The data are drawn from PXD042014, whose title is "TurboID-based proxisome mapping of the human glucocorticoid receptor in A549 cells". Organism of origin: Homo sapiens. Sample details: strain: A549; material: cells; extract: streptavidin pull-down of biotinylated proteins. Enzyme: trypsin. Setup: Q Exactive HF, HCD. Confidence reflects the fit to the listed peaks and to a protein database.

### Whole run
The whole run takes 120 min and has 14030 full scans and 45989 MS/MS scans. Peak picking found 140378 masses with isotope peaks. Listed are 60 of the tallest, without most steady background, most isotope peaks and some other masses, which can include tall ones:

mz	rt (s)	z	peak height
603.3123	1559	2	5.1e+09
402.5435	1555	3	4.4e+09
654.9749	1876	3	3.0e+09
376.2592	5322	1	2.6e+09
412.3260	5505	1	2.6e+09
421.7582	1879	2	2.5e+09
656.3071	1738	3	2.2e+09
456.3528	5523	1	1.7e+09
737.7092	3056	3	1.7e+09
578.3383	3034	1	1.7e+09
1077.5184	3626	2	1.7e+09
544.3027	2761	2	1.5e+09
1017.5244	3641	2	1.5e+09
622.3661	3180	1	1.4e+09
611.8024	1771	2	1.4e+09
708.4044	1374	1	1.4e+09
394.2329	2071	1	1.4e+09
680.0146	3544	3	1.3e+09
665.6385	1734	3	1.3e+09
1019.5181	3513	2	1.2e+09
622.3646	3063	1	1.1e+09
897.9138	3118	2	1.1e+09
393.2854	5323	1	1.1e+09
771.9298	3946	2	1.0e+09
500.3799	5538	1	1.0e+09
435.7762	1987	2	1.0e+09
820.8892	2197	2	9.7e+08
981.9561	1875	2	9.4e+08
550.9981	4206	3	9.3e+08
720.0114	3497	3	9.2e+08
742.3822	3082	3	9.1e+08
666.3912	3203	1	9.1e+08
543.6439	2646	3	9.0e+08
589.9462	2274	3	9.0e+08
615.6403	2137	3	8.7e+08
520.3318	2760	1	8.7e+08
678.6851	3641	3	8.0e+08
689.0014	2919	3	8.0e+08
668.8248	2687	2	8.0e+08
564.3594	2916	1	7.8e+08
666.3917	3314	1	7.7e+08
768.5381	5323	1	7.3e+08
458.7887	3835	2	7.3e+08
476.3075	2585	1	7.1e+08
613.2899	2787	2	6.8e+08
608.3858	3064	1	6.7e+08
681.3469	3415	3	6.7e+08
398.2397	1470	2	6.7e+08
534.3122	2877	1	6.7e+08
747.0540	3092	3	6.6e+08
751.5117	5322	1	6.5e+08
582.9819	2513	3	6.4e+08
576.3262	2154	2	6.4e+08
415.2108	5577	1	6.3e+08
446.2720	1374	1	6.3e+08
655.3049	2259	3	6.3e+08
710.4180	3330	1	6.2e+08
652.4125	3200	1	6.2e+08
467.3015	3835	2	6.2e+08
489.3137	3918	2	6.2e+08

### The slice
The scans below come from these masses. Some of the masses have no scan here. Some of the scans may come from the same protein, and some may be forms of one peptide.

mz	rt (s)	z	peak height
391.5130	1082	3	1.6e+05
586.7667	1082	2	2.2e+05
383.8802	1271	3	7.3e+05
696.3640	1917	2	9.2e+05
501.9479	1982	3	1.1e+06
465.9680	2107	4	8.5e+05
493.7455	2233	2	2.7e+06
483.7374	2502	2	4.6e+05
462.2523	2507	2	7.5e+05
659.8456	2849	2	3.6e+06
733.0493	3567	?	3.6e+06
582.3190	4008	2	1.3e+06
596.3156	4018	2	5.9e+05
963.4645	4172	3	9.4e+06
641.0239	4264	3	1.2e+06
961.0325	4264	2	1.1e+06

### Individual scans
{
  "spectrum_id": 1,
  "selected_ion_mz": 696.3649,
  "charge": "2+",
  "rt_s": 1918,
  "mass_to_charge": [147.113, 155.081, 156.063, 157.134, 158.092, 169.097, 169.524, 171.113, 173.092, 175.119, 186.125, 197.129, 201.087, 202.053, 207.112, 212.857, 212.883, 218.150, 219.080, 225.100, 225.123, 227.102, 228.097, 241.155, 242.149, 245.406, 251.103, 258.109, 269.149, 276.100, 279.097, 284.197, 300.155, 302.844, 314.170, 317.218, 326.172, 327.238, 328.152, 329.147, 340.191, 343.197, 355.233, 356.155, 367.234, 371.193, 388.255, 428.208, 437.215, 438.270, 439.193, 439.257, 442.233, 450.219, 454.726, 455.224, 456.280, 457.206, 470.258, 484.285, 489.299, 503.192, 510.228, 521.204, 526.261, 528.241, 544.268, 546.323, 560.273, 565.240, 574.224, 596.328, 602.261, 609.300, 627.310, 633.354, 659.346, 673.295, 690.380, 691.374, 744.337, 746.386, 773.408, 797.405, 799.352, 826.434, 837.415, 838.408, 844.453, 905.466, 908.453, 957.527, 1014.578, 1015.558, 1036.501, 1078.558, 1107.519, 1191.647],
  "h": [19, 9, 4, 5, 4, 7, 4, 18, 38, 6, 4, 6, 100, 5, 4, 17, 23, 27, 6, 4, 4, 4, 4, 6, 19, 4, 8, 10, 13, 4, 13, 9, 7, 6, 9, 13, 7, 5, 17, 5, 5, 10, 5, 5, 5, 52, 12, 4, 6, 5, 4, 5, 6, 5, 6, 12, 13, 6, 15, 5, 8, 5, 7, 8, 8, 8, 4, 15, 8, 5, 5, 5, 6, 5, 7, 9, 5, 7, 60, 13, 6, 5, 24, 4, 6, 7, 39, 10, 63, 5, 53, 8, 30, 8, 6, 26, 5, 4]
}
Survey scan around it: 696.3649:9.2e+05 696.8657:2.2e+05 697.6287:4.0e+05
Sequence: AEIGIAM[Oxidation]GSGTAVAK
Reliability: 0.99
From: Sarcoplasmic/endoplasmic reticulum calcium ATPase 2 (ATP2A2, P16615) (or a close relative)
Fragment assignments:
147.113 y1
218.150 y2
317.218 y3
388.255 y4
489.299 y5
546.323 y6
633.354 y7
690.380 y8
837.415 y9
908.453 y10
454.726 y10^2+
1078.558 y12
1191.647 y13
596.328 y13^2+
201.087 b2
314.170 b3
371.193 b4
484.285 b5
844.453 y10-CH4SO
173.092 a2
343.197 a4
456.280 a5
171.113 int. IG
219.080 int. AM[Oxidation]
242.149 int. GIA
276.100 int. AM[Oxidation]G
284.197 int. IGI
300.155 int. EIG
355.233 int. IGIA

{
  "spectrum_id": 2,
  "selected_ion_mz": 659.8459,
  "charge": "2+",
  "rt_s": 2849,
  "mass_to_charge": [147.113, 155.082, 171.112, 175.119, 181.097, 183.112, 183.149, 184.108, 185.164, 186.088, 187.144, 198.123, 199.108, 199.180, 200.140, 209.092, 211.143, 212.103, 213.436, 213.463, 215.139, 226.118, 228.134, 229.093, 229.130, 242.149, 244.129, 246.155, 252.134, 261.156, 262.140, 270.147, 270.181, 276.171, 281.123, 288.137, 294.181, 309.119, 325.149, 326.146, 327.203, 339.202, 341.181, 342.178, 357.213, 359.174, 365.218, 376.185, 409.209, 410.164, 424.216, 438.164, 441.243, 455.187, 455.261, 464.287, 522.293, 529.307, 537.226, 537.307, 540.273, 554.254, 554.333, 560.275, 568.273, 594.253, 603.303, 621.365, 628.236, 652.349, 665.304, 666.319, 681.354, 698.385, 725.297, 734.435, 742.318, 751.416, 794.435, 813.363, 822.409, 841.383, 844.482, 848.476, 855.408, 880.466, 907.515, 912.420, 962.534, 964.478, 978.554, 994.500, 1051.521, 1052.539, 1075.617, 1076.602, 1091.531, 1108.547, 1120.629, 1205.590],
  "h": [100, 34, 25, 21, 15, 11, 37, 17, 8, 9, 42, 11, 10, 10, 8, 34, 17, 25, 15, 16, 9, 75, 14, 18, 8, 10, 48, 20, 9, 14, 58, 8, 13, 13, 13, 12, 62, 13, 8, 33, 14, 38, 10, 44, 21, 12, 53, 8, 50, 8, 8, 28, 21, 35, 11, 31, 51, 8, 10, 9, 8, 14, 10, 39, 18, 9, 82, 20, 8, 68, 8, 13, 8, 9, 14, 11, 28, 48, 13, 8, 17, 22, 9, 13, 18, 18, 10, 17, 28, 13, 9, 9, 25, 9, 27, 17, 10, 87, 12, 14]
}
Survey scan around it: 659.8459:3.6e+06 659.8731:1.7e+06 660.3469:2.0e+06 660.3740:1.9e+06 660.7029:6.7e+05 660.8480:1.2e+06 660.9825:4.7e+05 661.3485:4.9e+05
Sequence: LPGGNEVGMVAFK
Reliability: 0.99
From: Acetyl-CoA carboxylase 2 (ACACB, O00763)
Fragment assignments:
147.113 y1
294.181 y2
365.218 y3
464.287 y4
652.349 y6
751.416 y7
880.466 y8
994.500 y9
1051.521 y10
1108.547 y11
1205.590 y12
603.303 y12^2+
211.143 b2
568.273 b6
855.408 b9
276.171 y2-H2O
183.149 a2
212.103 int. PGG
229.093 int. GGN
288.137 int. VGM
326.146 int. PGGN
359.174 int. GMVA
455.187 int. PGGNE
554.254 int. PGGNEV

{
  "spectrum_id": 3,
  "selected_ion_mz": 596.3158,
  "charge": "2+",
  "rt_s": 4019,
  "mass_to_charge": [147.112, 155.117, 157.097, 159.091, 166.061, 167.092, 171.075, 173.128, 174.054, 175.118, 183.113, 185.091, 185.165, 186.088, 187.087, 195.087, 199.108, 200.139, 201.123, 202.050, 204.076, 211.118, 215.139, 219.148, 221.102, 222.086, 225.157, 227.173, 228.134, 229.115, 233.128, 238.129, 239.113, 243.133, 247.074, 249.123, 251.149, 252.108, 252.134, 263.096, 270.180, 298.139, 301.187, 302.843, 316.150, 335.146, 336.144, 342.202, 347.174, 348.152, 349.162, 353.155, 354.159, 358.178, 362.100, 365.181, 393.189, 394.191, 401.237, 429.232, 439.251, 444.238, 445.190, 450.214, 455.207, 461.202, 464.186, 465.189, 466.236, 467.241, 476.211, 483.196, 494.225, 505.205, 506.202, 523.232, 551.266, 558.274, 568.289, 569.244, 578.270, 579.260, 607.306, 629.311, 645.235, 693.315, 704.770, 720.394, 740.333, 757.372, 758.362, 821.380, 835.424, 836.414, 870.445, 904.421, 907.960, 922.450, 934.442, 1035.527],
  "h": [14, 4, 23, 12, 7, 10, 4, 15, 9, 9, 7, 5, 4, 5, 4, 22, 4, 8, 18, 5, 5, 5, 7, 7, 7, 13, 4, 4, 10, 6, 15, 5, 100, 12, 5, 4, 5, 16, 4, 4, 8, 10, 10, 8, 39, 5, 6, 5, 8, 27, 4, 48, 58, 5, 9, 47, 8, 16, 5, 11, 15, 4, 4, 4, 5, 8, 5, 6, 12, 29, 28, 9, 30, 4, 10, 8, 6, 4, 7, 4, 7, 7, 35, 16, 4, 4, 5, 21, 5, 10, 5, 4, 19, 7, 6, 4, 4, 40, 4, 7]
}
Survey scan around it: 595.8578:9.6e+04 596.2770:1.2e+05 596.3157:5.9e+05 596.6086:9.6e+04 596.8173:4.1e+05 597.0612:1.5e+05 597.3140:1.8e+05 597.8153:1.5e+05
Sequence: GVISDILEW[Dioxidation]K
Reliability: 0.90
From: Acetyl-CoA carboxylase 2 (ACACB, O00763)
Fragment assignments:
147.112 y1
365.181 y2
494.225 y3
607.306 y4
720.394 y5
835.424 y6
922.450 y7
1035.527 y8
157.097 b2
270.180 b3
348.152 y2-NH3
476.211 y3-H2O
298.139 int. ISD-H2O
316.150 int. ISD
342.202 int. DIL
429.232 int. ISDI
461.202 int. LEW[Dioxidation]
159.091 imm. W

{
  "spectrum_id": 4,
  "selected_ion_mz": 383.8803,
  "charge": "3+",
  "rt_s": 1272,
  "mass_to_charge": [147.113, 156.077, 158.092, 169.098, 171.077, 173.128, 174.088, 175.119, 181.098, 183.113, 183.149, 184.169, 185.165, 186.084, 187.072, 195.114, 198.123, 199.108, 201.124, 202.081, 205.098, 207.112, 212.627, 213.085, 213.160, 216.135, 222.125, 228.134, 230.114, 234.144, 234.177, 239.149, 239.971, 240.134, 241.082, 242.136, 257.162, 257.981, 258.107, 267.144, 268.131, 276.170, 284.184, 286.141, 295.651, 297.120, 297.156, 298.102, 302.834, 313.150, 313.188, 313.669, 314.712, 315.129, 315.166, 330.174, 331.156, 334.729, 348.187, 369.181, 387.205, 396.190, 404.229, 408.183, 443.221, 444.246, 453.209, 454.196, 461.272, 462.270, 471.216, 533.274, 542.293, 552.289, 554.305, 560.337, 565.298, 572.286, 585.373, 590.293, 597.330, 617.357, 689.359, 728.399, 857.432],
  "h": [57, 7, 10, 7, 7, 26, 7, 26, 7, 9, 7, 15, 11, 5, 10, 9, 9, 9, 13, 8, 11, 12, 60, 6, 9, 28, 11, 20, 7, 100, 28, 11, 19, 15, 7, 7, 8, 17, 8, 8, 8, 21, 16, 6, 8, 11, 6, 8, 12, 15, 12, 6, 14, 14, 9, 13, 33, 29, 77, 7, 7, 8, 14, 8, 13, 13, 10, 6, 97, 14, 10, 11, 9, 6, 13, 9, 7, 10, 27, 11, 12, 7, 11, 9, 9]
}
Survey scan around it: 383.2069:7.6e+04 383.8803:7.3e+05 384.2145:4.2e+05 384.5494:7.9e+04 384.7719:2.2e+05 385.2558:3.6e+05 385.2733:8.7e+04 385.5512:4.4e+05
Sequence: FKQEGVLNSK
Reliability: 0.99
From: Thimet oligopeptidase (THOP1, P52888)
Fragment assignments:
147.113 y1
234.144 y2
348.187 y3
461.272 y4
560.337 y5
617.357 y6
276.170 b2
404.229 b3
533.274 b4
267.144 b4^2+
590.293 b5
295.651 b5^2+
689.359 b6
216.135 y2-H2O
330.174 y3-H2O
331.156 y3-NH3
444.246 y4-NH3
728.399 y7-H2O
857.432 y8-NH3
387.205 b3-NH3
572.286 b5-H2O
174.088 int. NS-CO
185.165 int. VL-CO
187.072 int. EG
202.081 int. NS
213.160 int. VL
228.134 int. LN
230.114 int. QE-CO
257.162 int. KQ
258.107 int. QE
268.131 int. EGV-H2O
286.141 int. EGV
297.120 int. QEG-H2O
297.156 int. LNS-H2O
315.129 int. QEG
315.166 int. LNS

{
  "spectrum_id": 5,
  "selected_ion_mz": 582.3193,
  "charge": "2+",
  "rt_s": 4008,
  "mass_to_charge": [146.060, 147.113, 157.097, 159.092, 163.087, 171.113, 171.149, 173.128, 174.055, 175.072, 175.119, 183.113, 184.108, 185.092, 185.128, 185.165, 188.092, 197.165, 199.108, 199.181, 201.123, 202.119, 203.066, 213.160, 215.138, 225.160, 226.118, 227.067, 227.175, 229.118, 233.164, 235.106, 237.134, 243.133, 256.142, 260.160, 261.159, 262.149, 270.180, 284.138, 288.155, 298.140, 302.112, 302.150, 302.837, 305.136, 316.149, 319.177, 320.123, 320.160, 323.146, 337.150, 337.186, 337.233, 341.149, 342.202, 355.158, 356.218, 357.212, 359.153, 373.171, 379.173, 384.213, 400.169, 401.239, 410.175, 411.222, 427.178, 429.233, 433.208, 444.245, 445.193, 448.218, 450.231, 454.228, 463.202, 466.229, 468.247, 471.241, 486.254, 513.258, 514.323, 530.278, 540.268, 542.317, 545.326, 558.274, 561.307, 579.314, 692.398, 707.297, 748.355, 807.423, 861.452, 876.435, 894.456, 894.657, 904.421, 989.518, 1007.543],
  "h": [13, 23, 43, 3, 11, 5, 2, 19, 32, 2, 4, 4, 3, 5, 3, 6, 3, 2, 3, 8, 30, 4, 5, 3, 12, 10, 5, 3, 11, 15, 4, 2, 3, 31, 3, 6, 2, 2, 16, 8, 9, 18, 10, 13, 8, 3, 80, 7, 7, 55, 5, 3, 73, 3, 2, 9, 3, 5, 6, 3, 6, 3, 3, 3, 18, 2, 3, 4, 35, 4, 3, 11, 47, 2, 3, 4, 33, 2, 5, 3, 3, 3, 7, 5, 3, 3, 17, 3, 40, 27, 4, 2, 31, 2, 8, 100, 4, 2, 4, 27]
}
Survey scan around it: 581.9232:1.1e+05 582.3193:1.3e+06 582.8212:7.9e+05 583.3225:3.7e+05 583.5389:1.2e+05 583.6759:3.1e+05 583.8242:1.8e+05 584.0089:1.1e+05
Against scan 3, this peptide measures about 27.99 Da lighter. The peaks in common include that scan's b2, b3 and y1. Shifted by that mass: scan 3's y2 to 337.186, y3 to 466.229, y4 to 579.314, y5 to 692.398, y6 to 807.423.
Sequence: GVISDILEW[Trp->Kynurenin]K
Reliability: 0.90
From: Acetyl-CoA carboxylase 2 (ACACB, O00763)
Fragment assignments:
147.113 y1
337.186 y2
466.229 y3
579.314 y4
692.398 y5
807.423 y6
894.456 y7
1007.543 y8
157.097 b2
270.180 b3
357.212 b4
319.177 y2-H2O
320.160 y2-NH3
448.218 y3-H2O
561.307 y4-H2O
454.228 b5-H2O
173.128 int. IS-CO
175.072 int. SD-CO
183.113 int. IS-H2O
185.165 int. VI-CO
199.181 int. IL-CO
201.123 int. IS
203.066 int. SD
213.160 int. VI
215.138 int. LE-CO
227.175 int. IL
229.118 int. DI
243.133 int. LE
298.140 int. ISD-H2O
302.112 int. EW[Trp->Kynurenin]-H2O
316.149 int. ISD
320.123 int. EW[Trp->Kynurenin]
342.202 int. DIL
356.218 int. ILE
429.233 int. ISDI
433.208 int. LEW[Trp->Kynurenin]
471.241 int. DILE
159.092 imm. W

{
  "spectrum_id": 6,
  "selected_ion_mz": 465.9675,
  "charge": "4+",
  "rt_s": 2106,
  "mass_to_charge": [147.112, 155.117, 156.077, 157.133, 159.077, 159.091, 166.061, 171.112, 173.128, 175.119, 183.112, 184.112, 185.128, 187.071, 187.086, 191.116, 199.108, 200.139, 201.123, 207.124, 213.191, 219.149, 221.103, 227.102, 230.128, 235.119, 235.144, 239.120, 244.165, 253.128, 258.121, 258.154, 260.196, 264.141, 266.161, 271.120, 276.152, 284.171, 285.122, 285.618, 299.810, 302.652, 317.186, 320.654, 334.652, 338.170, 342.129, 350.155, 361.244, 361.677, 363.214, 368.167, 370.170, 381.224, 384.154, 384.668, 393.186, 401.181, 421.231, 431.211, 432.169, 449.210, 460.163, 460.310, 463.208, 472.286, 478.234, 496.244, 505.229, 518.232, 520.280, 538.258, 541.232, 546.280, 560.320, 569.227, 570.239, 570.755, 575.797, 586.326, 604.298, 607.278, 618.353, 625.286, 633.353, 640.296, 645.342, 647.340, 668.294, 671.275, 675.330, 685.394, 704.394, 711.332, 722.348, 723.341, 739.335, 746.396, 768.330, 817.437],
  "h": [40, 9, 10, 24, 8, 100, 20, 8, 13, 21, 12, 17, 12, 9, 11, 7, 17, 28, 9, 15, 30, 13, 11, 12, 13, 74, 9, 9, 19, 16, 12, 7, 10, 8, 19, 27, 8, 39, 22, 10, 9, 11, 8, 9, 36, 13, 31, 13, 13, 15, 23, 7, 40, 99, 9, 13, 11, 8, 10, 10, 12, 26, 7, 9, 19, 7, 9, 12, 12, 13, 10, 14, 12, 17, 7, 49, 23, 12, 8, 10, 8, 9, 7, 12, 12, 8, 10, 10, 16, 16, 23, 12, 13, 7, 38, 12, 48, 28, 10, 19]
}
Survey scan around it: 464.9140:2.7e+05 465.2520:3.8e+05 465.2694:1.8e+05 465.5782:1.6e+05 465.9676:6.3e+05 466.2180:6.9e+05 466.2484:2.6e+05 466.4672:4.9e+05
Sequence: HM[Oxidation]FHVAWVDPEDPHK
Reliability: 0.99
From: Acetyl-CoA carboxylase 2 (ACACB, O00763)
Fragment assignments:
147.112 y1
284.171 y2
381.224 y3
191.116 y3^2+
496.244 y4
625.286 y5
722.348 y6
361.677 y6^2+
432.169 b3
569.227 b4
285.122 b4^2+
668.294 b5
334.652 b5^2+
739.335 b6
370.170 b6^2+
463.208 b7^2+
266.161 y2-H2O
363.214 y3-H2O
478.234 y4-H2O
607.278 y5-H2O
221.103 b2-CH4SO
505.229 b4-CH4SO
604.298 b5-CH4SO
675.330 b6-CH4SO
541.232 a4
342.129 int. DPE
401.181 int. WVD
159.091 imm. W

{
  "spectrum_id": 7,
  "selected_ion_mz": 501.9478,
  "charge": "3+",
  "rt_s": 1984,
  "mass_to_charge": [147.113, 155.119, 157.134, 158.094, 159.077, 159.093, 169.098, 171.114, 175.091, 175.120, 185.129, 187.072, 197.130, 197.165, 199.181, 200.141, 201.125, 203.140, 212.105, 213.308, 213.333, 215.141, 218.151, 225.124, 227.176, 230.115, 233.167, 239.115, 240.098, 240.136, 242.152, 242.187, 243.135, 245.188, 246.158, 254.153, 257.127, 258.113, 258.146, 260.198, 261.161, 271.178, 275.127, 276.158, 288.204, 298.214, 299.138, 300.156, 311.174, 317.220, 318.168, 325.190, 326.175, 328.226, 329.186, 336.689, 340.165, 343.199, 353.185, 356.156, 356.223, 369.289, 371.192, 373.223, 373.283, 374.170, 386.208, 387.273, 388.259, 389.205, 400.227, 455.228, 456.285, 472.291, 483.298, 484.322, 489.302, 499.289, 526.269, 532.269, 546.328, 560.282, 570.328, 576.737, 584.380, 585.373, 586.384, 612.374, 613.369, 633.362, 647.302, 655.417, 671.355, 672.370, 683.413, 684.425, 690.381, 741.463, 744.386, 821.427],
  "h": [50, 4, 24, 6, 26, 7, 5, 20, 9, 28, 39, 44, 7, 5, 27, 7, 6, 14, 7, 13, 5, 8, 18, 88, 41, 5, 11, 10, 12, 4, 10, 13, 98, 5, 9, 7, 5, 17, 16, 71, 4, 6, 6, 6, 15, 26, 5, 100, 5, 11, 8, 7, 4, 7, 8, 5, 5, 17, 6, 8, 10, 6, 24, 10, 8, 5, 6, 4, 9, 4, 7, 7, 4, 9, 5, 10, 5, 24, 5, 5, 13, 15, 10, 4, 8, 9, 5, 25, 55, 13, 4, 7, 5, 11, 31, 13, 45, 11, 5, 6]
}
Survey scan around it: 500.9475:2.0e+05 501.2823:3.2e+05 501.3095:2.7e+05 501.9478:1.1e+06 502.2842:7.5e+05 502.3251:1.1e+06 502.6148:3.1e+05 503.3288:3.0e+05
Relative to scan 1, the neutral mass is about 112.11 Da heavier. Recurring here: that scan's y1, y2, y3, y4, y5, y6, y7 and y8.
Sequence: KAEIGIAMGSGTAVAK
Reliability: 0.90
From: Sarcoplasmic/endoplasmic reticulum calcium ATPase 2 (ATP2A2, P16615) (or a close relative)
Fragment assignments:
147.113 y1
218.151 y2
317.220 y3
388.259 y4
489.302 y5
546.328 y6
633.362 y7
690.381 y8
821.427 y9
200.141 b2
329.186 b3
499.289 b5
612.374 b6
683.413 b7
201.125 y2-NH3
672.370 y8-H2O
336.689 y8-H2O^2+
311.174 b3-H2O
584.380 a6
655.417 a7

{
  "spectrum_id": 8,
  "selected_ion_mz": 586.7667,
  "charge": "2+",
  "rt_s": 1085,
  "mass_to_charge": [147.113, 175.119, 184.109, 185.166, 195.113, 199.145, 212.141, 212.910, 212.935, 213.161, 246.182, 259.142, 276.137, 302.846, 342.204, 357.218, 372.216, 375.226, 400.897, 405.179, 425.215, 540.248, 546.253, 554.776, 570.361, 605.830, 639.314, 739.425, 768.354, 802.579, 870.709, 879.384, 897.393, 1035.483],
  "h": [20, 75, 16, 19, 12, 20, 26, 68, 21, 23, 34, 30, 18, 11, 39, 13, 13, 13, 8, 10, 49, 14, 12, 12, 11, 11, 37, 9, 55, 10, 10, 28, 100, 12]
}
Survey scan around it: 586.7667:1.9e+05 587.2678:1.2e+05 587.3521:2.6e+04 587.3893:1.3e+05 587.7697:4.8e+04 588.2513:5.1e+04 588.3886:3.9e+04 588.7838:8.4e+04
Sequence: M[Oxidation]KEEVDSYR
Reliability: 0.99
From: Acetyl-CoA carboxylase 2 (ACACB, O00763)
Fragment assignments:
175.119 y1
425.215 y3
540.248 y4
639.314 y5
768.354 y6
897.393 y7
276.137 b2
405.179 b3
879.384 y7-H2O
212.141 b2-CH4SO

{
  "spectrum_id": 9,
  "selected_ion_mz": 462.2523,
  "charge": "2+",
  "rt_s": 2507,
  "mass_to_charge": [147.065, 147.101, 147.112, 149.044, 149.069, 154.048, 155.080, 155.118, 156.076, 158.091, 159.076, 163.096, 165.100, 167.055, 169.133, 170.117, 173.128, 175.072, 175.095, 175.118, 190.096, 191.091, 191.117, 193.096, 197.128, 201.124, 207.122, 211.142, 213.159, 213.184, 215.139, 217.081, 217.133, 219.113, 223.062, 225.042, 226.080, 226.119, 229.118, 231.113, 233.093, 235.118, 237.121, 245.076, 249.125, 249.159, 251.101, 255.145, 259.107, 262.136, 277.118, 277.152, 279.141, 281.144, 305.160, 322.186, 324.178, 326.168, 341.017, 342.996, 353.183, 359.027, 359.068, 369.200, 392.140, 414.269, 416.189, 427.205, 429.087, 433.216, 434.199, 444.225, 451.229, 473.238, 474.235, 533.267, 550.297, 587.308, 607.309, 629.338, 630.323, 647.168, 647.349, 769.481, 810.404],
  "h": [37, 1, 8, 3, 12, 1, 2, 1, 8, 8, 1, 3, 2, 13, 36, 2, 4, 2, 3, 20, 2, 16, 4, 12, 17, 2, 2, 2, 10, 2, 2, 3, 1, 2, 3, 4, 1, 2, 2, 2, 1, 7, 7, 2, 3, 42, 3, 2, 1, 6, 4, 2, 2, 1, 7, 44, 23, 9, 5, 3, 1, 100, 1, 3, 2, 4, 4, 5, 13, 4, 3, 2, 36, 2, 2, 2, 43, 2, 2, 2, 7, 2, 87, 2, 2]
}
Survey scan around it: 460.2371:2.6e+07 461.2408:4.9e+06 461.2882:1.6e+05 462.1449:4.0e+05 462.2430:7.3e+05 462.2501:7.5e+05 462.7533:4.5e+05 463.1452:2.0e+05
Sequence: LYPVEFR
Reliability: 0.99
From: Sigma intracellular receptor 2 (TMEM97, Q5BJF2)
Fragment assignments:
175.118 y1
322.186 y2
451.229 y3
550.297 y4
647.349 y5
324.178 y5^2+
810.404 y6
277.152 b2
158.091 y1-NH3
305.160 y2-NH3
433.216 y3-H2O
434.199 y3-NH3
533.267 y4-NH3
629.338 y5-H2O
630.323 y5-NH3
249.159 a2
169.133 int. PV-CO
197.128 int. PV
201.124 int. VE-CO
229.118 int. VE
259.107 int. EF-H2O
277.118 int. EF
326.168 int. PVE
473.238 int. PVEF

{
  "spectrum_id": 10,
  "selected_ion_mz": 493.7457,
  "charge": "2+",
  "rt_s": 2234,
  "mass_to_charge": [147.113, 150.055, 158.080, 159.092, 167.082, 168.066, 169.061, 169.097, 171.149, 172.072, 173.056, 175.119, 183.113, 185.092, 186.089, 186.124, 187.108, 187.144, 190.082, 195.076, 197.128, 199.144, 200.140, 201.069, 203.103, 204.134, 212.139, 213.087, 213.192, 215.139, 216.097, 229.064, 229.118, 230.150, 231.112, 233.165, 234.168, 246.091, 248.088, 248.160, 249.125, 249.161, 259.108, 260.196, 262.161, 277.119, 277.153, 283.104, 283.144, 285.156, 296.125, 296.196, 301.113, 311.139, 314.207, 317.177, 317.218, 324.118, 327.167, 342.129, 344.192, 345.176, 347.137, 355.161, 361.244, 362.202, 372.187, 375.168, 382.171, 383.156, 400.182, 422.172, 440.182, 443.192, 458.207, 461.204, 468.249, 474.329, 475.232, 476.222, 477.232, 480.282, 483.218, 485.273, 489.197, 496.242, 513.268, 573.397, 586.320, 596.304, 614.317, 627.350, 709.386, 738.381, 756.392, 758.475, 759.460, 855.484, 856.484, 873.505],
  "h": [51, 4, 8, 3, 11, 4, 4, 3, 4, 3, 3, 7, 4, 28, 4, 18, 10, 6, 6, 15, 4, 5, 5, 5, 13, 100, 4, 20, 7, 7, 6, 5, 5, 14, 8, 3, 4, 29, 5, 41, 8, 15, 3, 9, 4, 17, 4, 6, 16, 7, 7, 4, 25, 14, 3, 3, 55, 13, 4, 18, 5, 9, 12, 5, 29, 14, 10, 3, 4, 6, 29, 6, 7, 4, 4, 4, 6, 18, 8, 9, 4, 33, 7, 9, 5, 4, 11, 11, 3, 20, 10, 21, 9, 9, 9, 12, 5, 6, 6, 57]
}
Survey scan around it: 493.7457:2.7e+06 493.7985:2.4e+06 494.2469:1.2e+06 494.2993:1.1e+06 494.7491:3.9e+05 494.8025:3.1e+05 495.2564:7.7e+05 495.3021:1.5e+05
Sequence: ETEFYLGK
Reliability: 0.99
From: Large ribosomal subunit protein eL33 (RPL35A, P18077)
Fragment assignments:
147.113 y1
204.134 y2
317.218 y3
480.282 y4
627.350 y5
756.392 y6
186.124 y2-H2O
187.108 y2-NH3
738.381 y6-H2O
213.087 b2-H2O
342.129 b3-H2O
489.197 b4-H2O
203.103 a2
422.172 int. EFY-H2O
440.182 int. EFY

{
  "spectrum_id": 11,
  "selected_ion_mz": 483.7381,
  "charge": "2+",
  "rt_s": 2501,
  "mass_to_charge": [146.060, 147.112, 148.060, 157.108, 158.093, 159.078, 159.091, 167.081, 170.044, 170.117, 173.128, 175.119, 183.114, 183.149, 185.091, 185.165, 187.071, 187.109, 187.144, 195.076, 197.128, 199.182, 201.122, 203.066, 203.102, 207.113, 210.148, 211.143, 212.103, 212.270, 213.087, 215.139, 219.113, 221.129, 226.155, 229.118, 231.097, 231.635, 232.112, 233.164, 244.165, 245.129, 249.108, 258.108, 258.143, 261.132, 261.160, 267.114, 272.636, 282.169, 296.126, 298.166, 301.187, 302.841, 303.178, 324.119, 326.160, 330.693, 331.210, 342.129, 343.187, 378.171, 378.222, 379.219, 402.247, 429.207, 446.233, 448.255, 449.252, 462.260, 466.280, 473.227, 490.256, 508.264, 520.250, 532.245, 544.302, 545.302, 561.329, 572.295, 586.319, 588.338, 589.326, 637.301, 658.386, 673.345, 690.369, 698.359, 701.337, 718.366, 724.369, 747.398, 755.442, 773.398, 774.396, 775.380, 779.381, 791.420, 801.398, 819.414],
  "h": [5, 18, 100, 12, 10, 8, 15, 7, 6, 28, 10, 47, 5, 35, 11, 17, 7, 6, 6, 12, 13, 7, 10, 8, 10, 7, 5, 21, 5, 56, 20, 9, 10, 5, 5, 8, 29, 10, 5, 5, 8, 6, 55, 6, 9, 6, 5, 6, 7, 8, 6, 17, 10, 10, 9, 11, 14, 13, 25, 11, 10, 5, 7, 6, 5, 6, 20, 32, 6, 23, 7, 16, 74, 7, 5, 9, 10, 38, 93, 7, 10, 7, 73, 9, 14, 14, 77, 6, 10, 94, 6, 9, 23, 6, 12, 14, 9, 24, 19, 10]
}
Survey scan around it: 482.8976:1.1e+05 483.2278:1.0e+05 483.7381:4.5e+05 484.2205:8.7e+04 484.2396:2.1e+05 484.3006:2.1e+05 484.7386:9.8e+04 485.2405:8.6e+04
Sequence: RWFVETE
Reliability: 0.95
From: Acetyl-CoA carboxylase 2 (ACACB, O00763)
Fragment assignments:
148.060 y1
249.108 y2
343.187 b2
490.256 b3
589.326 b4
718.366 b5
819.414 b6
231.097 y2-H2O
326.160 b2-NH3
473.227 b3-NH3
572.295 b4-NH3
701.337 b5-NH3
801.398 b6-H2O
462.260 a3
561.329 a4
690.369 a5
791.420 a6
159.091 imm. W

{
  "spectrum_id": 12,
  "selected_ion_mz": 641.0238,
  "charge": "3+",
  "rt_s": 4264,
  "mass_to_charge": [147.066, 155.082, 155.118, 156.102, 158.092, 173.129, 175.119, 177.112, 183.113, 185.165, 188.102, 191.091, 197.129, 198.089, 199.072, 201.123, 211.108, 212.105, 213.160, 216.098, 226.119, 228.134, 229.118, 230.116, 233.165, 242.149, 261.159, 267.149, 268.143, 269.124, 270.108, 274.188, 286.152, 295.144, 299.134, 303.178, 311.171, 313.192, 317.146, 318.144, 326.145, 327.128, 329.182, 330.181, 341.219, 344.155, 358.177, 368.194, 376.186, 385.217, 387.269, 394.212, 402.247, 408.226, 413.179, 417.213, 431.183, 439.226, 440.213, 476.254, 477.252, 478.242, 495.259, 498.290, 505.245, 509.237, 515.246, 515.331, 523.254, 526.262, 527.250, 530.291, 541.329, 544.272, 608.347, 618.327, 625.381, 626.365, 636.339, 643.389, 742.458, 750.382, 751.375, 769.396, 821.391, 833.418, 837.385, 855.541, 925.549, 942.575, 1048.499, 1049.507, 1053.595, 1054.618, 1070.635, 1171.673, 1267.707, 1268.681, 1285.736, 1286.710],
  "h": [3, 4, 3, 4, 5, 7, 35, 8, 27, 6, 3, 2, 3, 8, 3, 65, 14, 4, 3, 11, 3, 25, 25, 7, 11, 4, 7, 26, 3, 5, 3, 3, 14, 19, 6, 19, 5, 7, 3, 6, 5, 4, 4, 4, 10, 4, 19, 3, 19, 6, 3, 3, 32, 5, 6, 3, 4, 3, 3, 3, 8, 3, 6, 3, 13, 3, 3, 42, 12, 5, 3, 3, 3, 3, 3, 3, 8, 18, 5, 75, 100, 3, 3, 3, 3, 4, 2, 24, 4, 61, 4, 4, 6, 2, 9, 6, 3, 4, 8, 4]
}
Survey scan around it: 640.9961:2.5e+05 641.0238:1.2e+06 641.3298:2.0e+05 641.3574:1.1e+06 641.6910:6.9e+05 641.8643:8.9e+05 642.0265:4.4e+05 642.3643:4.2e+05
Sequence: EVFFINTQSIVQLVQR
Reliability: 0.99
From: Acetyl-CoA carboxylase 2 (ACACB, O00763)
Fragment assignments:
175.119 y1
303.178 y2
402.247 y3
515.331 y4
643.389 y5
742.458 y6
855.541 y7
942.575 y8
1070.635 y9
1171.673 y10
229.118 b2
376.186 b3
523.254 b4
636.339 b5
750.382 b6
158.092 y1-NH3
286.152 y2-NH3
385.217 y3-NH3
626.365 y5-NH3
925.549 y8-NH3
1267.707 y11-H2O
211.108 b2-H2O
358.177 b3-H2O
505.245 b4-H2O
618.327 b5-H2O
833.418 b7-H2O
201.123 a2
495.259 a4
608.347 a5
185.165 int. IV-CO
188.102 int. NT-CO
198.089 int. NT-H2O
212.105 int. TQ-H2O
213.160 int. IV
216.098 int. NT
228.134 int. IN
230.116 int. TQ
233.165 int. FI-CO
242.149 int. QL
261.159 int. FI
267.149 int. FF-CO
295.144 int. FF
299.134 int. TQS-H2O
311.171 int. INT-H2O
317.146 int. TQS
326.145 int. NTQ-H2O
329.182 int. INT
341.219 int. IVQ
344.155 int. NTQ
394.212 int. VFF
408.226 int. FFI
476.254 int. FINT

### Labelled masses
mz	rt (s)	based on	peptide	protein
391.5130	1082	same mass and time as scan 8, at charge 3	M[Oxidation]KEEVDSYR	ACACB
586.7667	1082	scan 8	M[Oxidation]KEEVDSYR	ACACB
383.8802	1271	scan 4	FKQEGVLNSK	THOP1
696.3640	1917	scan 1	AEIGIAM[Oxidation]GSGTAVAK	ATP2A2 (or a close relative)
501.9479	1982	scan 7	KAEIGIAMGSGTAVAK	ATP2A2 (or a close relative)
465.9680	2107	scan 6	HM[Oxidation]FHVAWVDPEDPHK	ACACB
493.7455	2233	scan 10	ETEFYLGK	RPL35A
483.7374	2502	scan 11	RWFVETE	ACACB
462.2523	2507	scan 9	LYPVEFR	TMEM97
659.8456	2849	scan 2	LPGGNEVGMVAFK	ACACB
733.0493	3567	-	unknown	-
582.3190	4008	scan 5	GVISDILEW[Trp->Kynurenin]K	ACACB
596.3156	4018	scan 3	GVISDILEW[Dioxidation]K	ACACB
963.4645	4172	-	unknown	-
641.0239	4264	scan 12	EVFFINTQSIVQLVQR	ACACB
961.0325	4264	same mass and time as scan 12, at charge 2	EVFFINTQSIVQLVQR	ACACB

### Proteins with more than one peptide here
- Scans 1 and 7: 2 peptides of Sarcoplasmic/endoplasmic reticulum calcium ATPase 2 (ATP2A2, P16615). These scans cover residues 712-727 of its 1042 residues. Each could also come from a close relative.
- Scans 2, 3, 5, 6, 8, 11 and 12: 6 peptides of Acetyl-CoA carboxylase 2 (ACACB, O00763). These scans cover residues 870-878, 1102-1117, 1762-1774, 1843-1857, 2311-2320 and 2361-2367 of its 2458 residues.